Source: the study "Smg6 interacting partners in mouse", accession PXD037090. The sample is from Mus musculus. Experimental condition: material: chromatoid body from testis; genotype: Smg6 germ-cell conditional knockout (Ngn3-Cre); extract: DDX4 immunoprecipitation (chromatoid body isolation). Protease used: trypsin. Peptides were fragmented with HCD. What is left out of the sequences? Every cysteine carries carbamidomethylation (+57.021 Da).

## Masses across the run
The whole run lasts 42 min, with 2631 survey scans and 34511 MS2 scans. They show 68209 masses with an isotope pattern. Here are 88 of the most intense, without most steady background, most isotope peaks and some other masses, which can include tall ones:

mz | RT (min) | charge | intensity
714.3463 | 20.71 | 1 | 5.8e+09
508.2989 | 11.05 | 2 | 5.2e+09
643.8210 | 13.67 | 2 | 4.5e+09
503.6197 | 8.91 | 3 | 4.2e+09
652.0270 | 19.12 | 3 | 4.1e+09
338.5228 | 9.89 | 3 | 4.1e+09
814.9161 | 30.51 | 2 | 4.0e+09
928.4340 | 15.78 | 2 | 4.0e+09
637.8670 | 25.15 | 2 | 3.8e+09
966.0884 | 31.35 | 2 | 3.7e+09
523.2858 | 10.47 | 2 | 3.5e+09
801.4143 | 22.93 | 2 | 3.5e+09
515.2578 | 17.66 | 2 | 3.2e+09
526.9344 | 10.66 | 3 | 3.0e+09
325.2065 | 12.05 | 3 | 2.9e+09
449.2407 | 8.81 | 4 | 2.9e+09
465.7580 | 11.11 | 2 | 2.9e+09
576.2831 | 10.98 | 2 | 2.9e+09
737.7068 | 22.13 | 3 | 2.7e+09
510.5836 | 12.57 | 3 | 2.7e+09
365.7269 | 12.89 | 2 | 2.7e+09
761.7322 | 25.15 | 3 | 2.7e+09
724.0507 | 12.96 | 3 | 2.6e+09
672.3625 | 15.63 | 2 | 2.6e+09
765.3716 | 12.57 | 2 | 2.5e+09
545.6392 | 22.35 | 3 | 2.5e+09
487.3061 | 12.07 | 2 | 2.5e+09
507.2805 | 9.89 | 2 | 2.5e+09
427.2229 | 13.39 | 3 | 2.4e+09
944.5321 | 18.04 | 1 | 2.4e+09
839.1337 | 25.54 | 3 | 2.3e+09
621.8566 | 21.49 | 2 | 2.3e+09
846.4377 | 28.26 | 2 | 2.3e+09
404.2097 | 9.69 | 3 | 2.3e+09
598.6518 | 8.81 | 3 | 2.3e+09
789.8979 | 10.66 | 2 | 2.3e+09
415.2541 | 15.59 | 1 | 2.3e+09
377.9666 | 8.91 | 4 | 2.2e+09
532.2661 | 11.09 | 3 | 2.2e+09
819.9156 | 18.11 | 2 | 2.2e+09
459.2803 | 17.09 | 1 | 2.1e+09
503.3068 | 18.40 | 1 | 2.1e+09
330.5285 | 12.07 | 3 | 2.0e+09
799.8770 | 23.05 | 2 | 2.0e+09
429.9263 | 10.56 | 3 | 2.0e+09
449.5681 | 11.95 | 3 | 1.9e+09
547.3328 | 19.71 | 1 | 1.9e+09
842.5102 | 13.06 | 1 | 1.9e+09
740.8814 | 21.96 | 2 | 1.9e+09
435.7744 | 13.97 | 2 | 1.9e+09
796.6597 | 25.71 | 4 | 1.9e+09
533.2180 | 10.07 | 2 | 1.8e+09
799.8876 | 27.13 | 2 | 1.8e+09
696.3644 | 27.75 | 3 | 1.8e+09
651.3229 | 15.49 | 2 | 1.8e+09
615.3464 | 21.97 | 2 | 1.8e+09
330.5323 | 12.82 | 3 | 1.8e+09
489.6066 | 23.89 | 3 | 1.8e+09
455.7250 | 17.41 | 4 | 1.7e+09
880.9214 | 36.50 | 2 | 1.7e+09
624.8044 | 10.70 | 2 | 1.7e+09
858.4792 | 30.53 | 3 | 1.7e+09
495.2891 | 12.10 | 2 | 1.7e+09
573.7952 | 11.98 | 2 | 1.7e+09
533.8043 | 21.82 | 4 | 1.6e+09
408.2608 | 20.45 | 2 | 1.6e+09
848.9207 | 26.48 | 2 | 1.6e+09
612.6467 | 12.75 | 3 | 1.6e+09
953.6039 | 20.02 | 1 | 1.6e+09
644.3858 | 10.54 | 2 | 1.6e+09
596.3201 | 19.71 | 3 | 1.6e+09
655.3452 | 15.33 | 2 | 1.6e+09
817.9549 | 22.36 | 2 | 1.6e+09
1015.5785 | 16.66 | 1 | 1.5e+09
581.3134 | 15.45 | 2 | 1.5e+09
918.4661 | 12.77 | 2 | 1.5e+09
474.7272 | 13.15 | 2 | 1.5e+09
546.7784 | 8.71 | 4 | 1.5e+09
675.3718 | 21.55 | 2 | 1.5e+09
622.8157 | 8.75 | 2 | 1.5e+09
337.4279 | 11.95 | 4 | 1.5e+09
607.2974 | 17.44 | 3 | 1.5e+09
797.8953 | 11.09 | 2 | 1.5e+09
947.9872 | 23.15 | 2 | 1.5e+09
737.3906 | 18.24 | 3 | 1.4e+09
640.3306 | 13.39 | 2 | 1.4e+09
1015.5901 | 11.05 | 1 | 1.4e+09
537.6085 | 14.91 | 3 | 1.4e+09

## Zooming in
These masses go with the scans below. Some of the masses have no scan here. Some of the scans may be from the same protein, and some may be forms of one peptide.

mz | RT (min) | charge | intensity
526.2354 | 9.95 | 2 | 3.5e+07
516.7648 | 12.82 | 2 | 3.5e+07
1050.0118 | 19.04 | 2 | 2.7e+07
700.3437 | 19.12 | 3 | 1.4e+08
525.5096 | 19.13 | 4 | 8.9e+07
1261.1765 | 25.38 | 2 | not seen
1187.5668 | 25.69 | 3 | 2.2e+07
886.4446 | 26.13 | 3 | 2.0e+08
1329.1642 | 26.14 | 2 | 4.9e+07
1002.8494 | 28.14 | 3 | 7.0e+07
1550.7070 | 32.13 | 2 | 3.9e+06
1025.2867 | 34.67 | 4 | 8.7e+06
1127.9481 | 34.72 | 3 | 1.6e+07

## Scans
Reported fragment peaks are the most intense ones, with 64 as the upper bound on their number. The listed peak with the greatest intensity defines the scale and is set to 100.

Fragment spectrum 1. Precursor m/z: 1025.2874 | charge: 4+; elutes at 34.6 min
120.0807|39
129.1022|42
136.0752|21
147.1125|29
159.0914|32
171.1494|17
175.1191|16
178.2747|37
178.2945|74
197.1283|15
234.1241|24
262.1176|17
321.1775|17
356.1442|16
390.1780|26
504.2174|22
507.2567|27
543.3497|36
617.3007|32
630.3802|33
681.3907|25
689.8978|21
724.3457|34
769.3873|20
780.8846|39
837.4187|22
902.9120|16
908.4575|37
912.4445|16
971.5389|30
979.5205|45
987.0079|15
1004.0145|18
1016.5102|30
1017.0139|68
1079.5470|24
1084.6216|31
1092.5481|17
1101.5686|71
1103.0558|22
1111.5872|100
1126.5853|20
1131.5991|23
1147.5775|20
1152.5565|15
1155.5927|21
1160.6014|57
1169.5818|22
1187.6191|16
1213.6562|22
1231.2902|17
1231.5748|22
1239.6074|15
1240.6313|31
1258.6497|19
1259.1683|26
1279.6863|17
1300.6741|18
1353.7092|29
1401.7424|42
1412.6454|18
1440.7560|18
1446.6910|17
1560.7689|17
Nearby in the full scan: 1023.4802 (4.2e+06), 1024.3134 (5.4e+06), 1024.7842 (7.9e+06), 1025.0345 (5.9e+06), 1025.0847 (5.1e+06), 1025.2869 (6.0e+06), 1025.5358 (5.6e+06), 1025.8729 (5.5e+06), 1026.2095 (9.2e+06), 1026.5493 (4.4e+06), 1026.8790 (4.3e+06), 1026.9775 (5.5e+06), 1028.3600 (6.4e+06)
Labelled peaks: 120.0807 immonium F | 129.1022 y1-H2O | 147.1125 y1 | 234.1241 a2 | 262.1176 b2 | 390.1780 b3 | 504.2174 b4 | 617.3007 b5 | 1079.5470 b20-H2O^2 | 1101.5686 y21^2 | 1111.5872 y32^3 | 1160.6014 y33^3 | 1258.6497 y24^2
Matches:
- NFQNIFPPSATLHLSNIPPSVAEEDLRTLFANTGGTVK at M+2 (prob. 60%)

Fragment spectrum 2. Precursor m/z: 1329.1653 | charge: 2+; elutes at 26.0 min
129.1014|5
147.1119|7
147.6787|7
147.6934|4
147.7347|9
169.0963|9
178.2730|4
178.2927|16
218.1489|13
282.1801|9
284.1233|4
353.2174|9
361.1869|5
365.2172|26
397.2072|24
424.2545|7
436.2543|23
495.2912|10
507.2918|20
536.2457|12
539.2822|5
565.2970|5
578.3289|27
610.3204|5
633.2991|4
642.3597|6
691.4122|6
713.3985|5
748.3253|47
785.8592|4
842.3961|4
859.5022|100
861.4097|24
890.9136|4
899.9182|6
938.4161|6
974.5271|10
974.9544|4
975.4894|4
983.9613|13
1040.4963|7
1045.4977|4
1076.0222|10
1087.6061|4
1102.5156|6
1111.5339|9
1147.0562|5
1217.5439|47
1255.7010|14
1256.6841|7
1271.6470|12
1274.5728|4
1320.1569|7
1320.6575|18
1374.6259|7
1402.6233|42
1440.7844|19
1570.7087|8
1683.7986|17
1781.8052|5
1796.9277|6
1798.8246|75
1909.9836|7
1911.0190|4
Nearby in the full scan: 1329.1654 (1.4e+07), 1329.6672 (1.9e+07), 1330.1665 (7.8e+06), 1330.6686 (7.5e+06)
Labelled peaks: 129.1014 y1-H2O | 147.1119 y1 | 169.0963 int PA | 218.1489 y2 | 282.1801 int PAL | 284.1233 int DPA | 353.2174 int PAIA | 361.1869 int AAAF | 365.2172 y3 | 397.2072 int PALD | 424.2545 int PAIAA | 436.2543 y4 | 495.2912 int PAIAAA | 507.2918 y5 | 536.2457 b4 | 565.2970 int PALDPA | 578.3289 y6 | 633.2991 b5 | 691.4122 y7 | 748.3253 b6 | 785.8592 b15^2 | 842.3961 b16^2 | 859.5022 y9 | 861.4097 b7 | 890.9136 b17-H2O^2 | 899.9182 b17^2 | 974.5271 y10 | 974.9544 b19-H2O^2 | 983.9613 b19^2 | 1040.4963 b20^2 | 1045.4977 b9 | 1076.0222 b21^2 | 1087.6061 y11 | 1102.5156 b10 | 1111.5339 b22^2 | 1147.0562 b23^2 | 1217.5439 b11 | 1255.7010 y13 | 1271.6470 y25^2 | 1274.5728 b12 | 1320.1569 precursor-H2O^2 | 1320.6575 precursor-NH3^2 | 1374.6259 a13 | 1402.6233 b13 | 1440.7844 y15 | 1570.7087 b15 | 1683.7986 b16 | 1781.8052 b17-NH3 | 1796.9277 y19 | 1798.8246 b17 | 1909.9836 y20
Matches:
- DYTRPDLPSGDGQPALDPAIAAAFAK (prob. 99%)

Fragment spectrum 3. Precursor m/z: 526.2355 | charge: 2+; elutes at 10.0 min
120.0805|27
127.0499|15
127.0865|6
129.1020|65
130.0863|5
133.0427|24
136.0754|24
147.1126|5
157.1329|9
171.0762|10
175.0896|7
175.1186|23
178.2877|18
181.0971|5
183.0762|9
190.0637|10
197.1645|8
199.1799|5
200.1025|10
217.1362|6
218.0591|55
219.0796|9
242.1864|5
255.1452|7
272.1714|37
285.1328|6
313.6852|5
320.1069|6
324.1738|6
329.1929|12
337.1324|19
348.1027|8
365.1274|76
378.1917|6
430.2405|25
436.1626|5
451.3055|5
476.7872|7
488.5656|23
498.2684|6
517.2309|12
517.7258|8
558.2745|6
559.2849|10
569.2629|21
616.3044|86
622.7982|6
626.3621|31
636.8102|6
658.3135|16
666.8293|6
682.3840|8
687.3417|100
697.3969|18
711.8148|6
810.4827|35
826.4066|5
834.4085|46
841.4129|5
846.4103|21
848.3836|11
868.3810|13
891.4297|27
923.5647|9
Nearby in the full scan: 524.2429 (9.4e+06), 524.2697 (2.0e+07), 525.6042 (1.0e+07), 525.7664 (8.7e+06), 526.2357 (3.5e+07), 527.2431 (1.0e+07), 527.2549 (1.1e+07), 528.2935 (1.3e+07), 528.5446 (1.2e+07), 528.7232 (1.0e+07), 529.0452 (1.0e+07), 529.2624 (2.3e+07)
Labelled peaks: 120.0805 immonium F | 133.0427 a1 | 175.1186 y1 | 190.0637 a2 | 218.0591 b2 | 255.1452 y2-NH3 | 272.1714 y2 | 329.1929 y3 | 337.1324 a3 | 365.1274 b3 | 430.2405 y4 | 436.1626 b4 | 517.2309 precursor-H2O^2 | 517.7258 precursor-NH3^2 | 559.2849 y5 | 616.3044 y6 | 687.3417 y7 | 834.4085 y8 | 891.4297 y9
Matches:
- CGFAGETGPR (prob. 99%)

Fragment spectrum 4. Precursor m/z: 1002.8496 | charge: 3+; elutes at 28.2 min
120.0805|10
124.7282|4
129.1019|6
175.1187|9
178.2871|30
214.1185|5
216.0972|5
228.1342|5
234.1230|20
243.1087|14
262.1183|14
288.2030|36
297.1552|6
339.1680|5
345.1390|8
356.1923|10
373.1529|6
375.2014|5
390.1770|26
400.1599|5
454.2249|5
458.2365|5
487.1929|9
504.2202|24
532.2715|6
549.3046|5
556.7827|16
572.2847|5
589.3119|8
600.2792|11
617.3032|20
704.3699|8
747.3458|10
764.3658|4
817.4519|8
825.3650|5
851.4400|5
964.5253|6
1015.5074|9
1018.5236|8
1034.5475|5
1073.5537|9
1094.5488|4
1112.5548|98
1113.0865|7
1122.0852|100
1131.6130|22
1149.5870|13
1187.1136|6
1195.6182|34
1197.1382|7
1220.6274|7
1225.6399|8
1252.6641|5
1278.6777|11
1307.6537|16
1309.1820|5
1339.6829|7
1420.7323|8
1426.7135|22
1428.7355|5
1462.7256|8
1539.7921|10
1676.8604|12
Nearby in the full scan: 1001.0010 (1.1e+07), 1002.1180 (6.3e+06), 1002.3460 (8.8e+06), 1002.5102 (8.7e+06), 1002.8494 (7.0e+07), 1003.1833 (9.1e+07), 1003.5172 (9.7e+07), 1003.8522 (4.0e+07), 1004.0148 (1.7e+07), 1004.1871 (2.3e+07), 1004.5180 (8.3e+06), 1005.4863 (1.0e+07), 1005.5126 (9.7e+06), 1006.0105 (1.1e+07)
Labelled peaks: 120.0805 immonium F | 175.1187 y1 | 228.1342 int NI | 234.1230 a2 | 243.1087 int QN | 262.1183 b2 | 288.2030 y2 | 356.1923 int QNI | 373.1529 b3-NH3 | 375.2014 int NIF | 390.1770 b3 | 487.1929 b4-NH3 | 504.2202 b4 | 532.2715 y4 | 556.7827 y10^2 | 589.3119 a5 | 600.2792 b5-NH3 | 617.3032 b5 | 747.3458 b6-NH3 | 764.3658 b6 | 1015.5074 y9 | 1073.5537 y20^2 | 1094.5488 y10-H2O | 1112.5548 y10 | 1113.0865 y21-H2O^2 | 1122.0852 y21^2 | 1187.1136 y22-NH3^2 | 1195.6182 y22^2 | 1225.6399 y11 | 1309.1820 y24^2 | 1339.6829 y12 | 1426.7135 y13 | 1539.7921 y14 | 1676.8604 y15
Matches:
- NFQNIFPPSATLHLSNIPPSVAEEDLR (prob. 99%)

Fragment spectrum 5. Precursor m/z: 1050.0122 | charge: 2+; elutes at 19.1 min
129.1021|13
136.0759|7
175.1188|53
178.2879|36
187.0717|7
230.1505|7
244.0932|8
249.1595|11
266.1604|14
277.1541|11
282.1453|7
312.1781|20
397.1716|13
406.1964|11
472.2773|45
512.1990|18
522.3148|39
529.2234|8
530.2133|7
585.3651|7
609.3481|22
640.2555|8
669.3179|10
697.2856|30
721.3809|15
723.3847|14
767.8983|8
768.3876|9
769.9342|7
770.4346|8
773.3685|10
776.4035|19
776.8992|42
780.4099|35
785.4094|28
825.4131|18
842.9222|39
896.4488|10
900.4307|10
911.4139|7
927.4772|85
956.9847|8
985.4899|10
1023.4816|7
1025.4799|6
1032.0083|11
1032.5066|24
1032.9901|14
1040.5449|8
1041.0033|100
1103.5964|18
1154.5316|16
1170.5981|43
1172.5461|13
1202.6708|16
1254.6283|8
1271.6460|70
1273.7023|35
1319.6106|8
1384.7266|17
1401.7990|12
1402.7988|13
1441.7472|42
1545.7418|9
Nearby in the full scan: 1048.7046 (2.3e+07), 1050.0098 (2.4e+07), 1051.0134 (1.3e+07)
Labelled peaks: 175.1188 y1 | 187.0717 b2 | 230.1505 int TK | 244.0932 int DQ | 282.1453 b3-H2O | 312.1781 y2 | 397.1716 b4-H2O | 512.1990 b5-H2O | 522.3148 y4 | 530.2133 b5 | 609.3481 y5 | 640.2555 b6-H2O | 697.2856 b7-H2O | 721.3809 y13^2 | 723.3847 y6 | 776.4035 y14-H2O^2 | 776.8992 y14-NH3^2 | 780.4099 y7 | 785.4094 y14^2 | 842.9222 y15^2 | 900.4307 y16^2 | 911.4139 b9-H2O | 927.4772 y8 | 956.9847 y17^2 | 985.4899 y18^2 | 1025.4799 y9-NH3 | 1041.0033 precursor-H2O^2 | 1154.5316 b11-H2O | 1170.5981 y10 | 1172.5461 b11 | 1254.6283 y11-NH3 | 1271.6460 y11 | 1319.6106 b12 | 1384.7266 y12 | 1441.7472 y13
Matches:
- EGLDDQGLTKDFGNSPLHR (prob. 99%)
Probably mixed in: SLETEHKAVTSEIAVLQSR, charge 2, m/z 1049.56; its peaks: 825.4131 b7 | 896.4488 b8 | 1202.6708 y11 | 1273.7023 y12 | 1401.7990 y13

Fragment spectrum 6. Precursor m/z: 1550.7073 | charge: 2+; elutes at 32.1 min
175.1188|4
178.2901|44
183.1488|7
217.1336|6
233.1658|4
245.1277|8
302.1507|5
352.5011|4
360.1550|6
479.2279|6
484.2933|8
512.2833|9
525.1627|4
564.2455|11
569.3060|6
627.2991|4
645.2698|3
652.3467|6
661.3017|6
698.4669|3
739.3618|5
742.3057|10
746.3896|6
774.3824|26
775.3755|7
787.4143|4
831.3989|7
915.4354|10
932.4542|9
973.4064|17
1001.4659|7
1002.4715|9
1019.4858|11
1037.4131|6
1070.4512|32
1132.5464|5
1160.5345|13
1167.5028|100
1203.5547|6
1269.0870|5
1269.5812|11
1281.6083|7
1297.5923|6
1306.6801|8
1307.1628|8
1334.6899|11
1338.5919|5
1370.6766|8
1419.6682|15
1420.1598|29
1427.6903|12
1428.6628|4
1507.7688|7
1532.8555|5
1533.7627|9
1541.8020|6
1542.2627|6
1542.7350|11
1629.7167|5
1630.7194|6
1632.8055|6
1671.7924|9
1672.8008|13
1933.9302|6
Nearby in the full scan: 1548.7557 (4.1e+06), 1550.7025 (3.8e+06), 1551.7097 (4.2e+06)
Labelled peaks: 217.1336 int PF-CO | 245.1277 int PF | 302.1507 int PFG | 360.1550 b3 | 512.2833 int PFGPI | 525.1627 int YDDM | 564.2455 b5 | 569.3060 int PFGPIG | 661.3017 b6 | 746.3896 a7 | 774.3824 b7 | 831.3989 b8 | 932.4542 b9 | 973.4064 y8 | 1001.4659 b10-H2O | 1019.4858 b10 | 1070.4512 y9 | 1132.5464 b23-H2O^2 | 1167.5028 y10 | 1203.5547 b12 | 1269.0870 y24^2 | 1269.5812 y24^2 iso1 | 1297.5923 y25^2 | 1419.6682 y27^2 | 1420.1598 y27^2 iso1 | 1629.7167 y14 | 1630.7194 y14 iso1 | 1933.9302 b19
Matches:
- FDPFGPIGTSPSGPNPDHLPPPGYDDMYL (prob. 99%)

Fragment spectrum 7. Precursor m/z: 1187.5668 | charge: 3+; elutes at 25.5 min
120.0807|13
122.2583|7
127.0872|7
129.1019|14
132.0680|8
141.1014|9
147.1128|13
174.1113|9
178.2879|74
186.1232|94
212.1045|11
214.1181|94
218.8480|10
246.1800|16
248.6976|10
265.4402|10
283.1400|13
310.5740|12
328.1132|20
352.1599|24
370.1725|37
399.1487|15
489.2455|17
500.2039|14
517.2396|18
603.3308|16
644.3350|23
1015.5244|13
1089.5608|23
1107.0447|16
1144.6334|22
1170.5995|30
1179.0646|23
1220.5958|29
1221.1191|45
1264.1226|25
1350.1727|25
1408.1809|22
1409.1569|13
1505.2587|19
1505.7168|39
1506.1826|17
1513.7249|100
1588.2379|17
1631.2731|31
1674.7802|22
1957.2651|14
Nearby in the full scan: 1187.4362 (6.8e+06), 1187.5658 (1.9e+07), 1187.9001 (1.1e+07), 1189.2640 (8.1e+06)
Labelled peaks: 120.0807 immonium F | 129.1019 y1-H2O | 147.1128 y1 | 186.1232 a2 | 214.1181 b2 | 246.1800 y2 | 283.1400 b3-H2O | 328.1132 int PDD | 370.1725 b4-H2O | 399.1487 int PDDA | 517.2396 b5-H2O | 603.3308 y5 | 1089.5608 y9 | 1107.0447 y19-NH3^2 | 1170.5995 y10-H2O | 1220.5958 y21^2 | 1264.1226 y22^2 | 1350.1727 y24^2 | 1513.7249 y27^2
Matches:
- NVSSFPDDATSPLQENRNNQGTVNWSVEDIVK (prob. 90%)

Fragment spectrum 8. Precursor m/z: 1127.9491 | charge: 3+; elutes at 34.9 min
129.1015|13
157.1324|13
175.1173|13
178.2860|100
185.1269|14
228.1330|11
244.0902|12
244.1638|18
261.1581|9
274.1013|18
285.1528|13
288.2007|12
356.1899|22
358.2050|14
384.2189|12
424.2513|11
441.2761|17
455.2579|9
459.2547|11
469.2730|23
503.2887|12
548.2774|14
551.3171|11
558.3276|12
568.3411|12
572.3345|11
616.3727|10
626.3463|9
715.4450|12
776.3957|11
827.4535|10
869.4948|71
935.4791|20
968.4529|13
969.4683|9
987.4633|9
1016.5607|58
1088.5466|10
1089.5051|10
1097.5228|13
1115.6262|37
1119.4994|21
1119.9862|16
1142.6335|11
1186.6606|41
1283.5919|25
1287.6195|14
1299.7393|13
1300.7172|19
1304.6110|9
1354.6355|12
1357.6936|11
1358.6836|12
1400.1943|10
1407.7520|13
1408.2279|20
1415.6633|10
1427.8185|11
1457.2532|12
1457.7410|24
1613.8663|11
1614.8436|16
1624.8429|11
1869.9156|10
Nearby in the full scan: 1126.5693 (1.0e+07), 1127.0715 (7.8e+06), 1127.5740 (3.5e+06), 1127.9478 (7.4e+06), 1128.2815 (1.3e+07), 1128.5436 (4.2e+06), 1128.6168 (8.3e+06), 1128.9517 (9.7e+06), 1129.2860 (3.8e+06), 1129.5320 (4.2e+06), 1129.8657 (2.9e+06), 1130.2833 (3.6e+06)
Labelled peaks: 129.1015 y1-H2O | 157.1324 a2 | 185.1269 b2 | 228.1330 int NI | 244.0902 int DAG | 244.1638 y2 | 274.1013 int GTD | 285.1528 int IGN | 356.1899 b4 | 358.2050 y3 | 384.2189 int GNIV | 441.2761 a5 | 459.2547 y4 | 469.2730 b5 | 551.3171 b6-NH3 | 558.3276 y10^2 | 568.3411 b6 | 572.3345 y5 | 626.3463 int PSLLTN | 827.4535 b9 | 869.4948 y8 | 969.4683 b19-NH3^2 | 1016.5607 y9 | 1115.6262 y10 | 1186.6606 y11 | 1283.5919 b13-NH3 | 1299.7393 y12 | 1407.7520 y27^2 | 1427.8185 y14 | 1457.2532 y28^2 | 1613.8663 y16
Matches:
- AIGNIVTGTDEQTQKVIDAGALAVFPSLLTNPK (prob. 90%)

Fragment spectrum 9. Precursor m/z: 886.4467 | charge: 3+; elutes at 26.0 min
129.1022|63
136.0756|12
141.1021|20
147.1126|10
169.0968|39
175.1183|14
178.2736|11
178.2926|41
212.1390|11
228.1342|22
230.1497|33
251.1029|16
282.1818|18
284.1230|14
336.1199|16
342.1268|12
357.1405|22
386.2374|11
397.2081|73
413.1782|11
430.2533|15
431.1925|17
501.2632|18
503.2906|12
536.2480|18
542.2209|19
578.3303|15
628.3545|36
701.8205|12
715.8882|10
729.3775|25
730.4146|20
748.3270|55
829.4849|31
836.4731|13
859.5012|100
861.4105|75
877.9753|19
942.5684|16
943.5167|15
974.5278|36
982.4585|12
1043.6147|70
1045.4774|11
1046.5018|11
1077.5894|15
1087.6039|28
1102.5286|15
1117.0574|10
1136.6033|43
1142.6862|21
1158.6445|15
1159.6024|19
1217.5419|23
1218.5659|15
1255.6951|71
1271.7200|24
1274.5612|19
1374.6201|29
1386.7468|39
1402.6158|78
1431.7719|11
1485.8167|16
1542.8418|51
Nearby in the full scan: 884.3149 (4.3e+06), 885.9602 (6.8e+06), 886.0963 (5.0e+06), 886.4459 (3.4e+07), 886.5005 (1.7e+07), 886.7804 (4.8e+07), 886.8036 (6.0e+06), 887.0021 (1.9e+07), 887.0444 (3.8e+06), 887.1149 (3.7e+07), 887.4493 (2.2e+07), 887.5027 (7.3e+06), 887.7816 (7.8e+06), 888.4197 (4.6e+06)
The same neutral mass as scan 2, at another charge and at about the same time. Shared peaks include scan 2's b12, b13, y1, y6, y9, y10, y11 and y13.
Labelled peaks: 129.1022 y1-H2O | 136.0756 immonium Y | 147.1126 y1 | 251.1029 a2 | 282.1818 int PAL | 284.1230 int DPA | 357.1405 int PSGD | 397.2081 int PALD | 430.2533 y9^2 | 536.2480 b4 | 542.2209 int PSGDGQ | 578.3303 y6 | 628.3545 y13^2 | 701.8205 b13^2 | 748.3270 b6 | 859.5012 y9 | 861.4105 b7 | 974.5278 y10 | 1045.4774 b9 | 1087.6039 y11 | 1102.5286 b10 | 1158.6445 y12 | 1217.5419 b11 | 1255.6951 y13 | 1274.5612 b12 | 1374.6201 a13 | 1402.6158 b13
Matches:
- DYTRPDLPSGDGQPALDPAIAAAFAK (prob. 99%)

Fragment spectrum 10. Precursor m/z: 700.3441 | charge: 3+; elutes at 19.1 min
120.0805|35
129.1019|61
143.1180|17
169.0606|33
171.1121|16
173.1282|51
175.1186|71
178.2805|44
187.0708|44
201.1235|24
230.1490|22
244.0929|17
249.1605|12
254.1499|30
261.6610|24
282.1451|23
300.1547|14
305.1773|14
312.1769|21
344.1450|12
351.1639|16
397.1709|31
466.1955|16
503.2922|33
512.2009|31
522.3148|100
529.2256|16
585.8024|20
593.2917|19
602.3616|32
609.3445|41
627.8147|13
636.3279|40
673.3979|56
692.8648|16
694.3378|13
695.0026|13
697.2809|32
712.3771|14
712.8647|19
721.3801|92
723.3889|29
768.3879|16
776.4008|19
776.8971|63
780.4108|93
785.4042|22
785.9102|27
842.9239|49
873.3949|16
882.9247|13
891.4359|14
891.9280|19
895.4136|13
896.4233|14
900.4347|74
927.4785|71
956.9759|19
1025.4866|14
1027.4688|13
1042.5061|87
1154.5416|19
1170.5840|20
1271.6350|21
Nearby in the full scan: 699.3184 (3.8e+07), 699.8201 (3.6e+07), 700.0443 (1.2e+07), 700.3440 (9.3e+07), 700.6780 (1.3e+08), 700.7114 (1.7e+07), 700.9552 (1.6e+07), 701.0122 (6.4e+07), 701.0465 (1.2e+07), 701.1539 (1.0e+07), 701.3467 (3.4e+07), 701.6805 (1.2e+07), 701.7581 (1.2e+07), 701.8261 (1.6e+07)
Same neutral mass as scan 5, at another charge and at about the same time. Shared peaks include scan 5's y7, y8, y11, y13^2, y14^2, y15^2, y16^2 and y17^2.
Labelled peaks: 120.0805 immonium F | 143.1180 int GL-CO | 169.0606 b2-H2O | 171.1121 int GL | 175.1186 y1 | 187.0708 b2 | 230.1490 int TK | 244.0929 int DQ | 261.6610 y4^2 | 282.1451 b3-H2O | 300.1547 b3 | 305.1773 y5^2 | 312.1769 y2 | 344.1450 int LDD | 397.1709 b4-H2O | 512.2009 b5-H2O | 522.3148 y4 | 585.8024 y10^2 | 609.3445 y5 | 627.8147 y11-NH3^2 | 636.3279 y11^2 | 692.8648 y12^2 | 694.3378 precursor-H2O^3 | 697.2809 b7-H2O | 712.3771 y13-H2O^2 | 712.8647 y13-NH3^2 | 721.3801 y13^2 | 723.3889 y6 | 776.4008 y14-H2O^2 | 776.8971 y14-NH3^2 | 780.4108 y7 | 785.4042 y14^2 | 785.9102 y14^2 iso1 | 842.9239 y15^2 | 891.4359 y16-H2O^2 | 891.9280 y16-NH3^2 | 900.4347 y16^2 | 927.4785 y8 | 956.9759 y17^2 | 1025.4866 y9-NH3 | 1042.5061 y9 | 1154.5416 b11-H2O | 1271.6350 y11
Matches:
- EGLDDQGLTKDFGNSPLHR (prob. 99%)

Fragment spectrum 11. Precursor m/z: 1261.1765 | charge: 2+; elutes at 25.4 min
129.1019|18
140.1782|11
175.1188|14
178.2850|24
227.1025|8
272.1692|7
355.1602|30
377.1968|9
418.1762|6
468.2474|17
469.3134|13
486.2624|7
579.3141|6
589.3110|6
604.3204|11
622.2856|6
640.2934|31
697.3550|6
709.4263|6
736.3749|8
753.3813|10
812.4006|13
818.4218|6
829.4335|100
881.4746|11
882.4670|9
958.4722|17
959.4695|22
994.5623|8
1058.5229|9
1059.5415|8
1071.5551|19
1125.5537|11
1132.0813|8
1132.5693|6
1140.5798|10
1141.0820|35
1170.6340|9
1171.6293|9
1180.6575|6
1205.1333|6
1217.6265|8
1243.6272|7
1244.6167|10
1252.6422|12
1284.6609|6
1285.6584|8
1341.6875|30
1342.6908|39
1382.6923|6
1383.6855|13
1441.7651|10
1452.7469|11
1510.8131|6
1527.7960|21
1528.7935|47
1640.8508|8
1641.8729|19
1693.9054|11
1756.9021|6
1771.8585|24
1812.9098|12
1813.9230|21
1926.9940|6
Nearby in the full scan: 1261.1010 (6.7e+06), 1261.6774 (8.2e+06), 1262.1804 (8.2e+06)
Labelled peaks: 175.1188 y1 | 355.1602 int PEQ | 377.1968 y3 | 468.2474 int PEQL | 579.3141 b5-NH3 | 604.3204 y6 | 640.2934 int PEQLGD | 709.4263 b6 | 812.4006 y9-NH3 | 829.4335 y9 | 881.4746 b8 | 958.4722 y10 | 994.5623 b9 | 1071.5551 y11 | 1132.0813 y23-NH3^2 | 1140.5798 y23^2 | 1170.6340 y12 | 1171.6293 y12 iso1 | 1180.6575 b11 | 1252.6422 precursor-NH3^2 | 1284.6609 y13 | 1285.6584 y13 iso1 | 1341.6875 y14 | 1342.6908 y14 iso1 | 1527.7960 y16 | 1640.8508 y17 | 1812.9098 y19 | 1813.9230 y19 iso1
Matches:
- LKPEQLGDISVGNVLEPGAGAVMAR (prob. 99%)

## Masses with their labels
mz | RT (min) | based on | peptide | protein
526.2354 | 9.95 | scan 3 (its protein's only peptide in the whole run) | CGFAGETGPR | Actr10 (rests on one peptide)
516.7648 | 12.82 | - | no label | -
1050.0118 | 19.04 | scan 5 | EGLDDQGLTKDFGNSPLHR | Ptbp2
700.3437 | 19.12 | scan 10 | EGLDDQGLTKDFGNSPLHR | Ptbp2
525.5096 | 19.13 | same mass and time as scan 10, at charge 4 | EGLDDQGLTKDFGNSPLHR | Ptbp2
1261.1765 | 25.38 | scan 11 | LKPEQLGDISVGNVLEPGAGAVMAR | Acaa1a
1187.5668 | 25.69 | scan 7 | NVSSFPDDATSPLQENRNNQGTVNWSVEDIVK | Kpna2
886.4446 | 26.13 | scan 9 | DYTRPDLPSGDGQPALDPAIAAAFAK | Ptbp2
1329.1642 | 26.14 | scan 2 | DYTRPDLPSGDGQPALDPAIAAAFAK | Ptbp2
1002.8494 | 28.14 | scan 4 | NFQNIFPPSATLHLSNIPPSVAEEDLR | Ptbp2
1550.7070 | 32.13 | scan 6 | FDPFGPIGTSPSGPNPDHLPPPGYDDMYL | Psmf1
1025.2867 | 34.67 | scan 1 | NFQNIFPPSATLHLSNIPPSVAEEDLRTLFANTGGTVK at M+2 (uncertain) | Ptbp2, if the peptide is right
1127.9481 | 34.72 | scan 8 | AIGNIVTGTDEQTQKVIDAGALAVFPSLLTNPK | Kpna2

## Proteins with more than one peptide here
- Scans 2, 4, 5, 9 and 10: 3 peptides of Polypyrimidine tract-binding protein 2 (Ptbp2, Q91Z31). These scans cover residues 271-296, 420-438 and 446-472 of its 531 residues. Scan 1 may belong here too.
- Scans 7 and 8: 2 peptides of Importin subunit alpha-1 (Kpna2, P52293). These scans cover residues 52-83 and 316-348 of its 529 residues.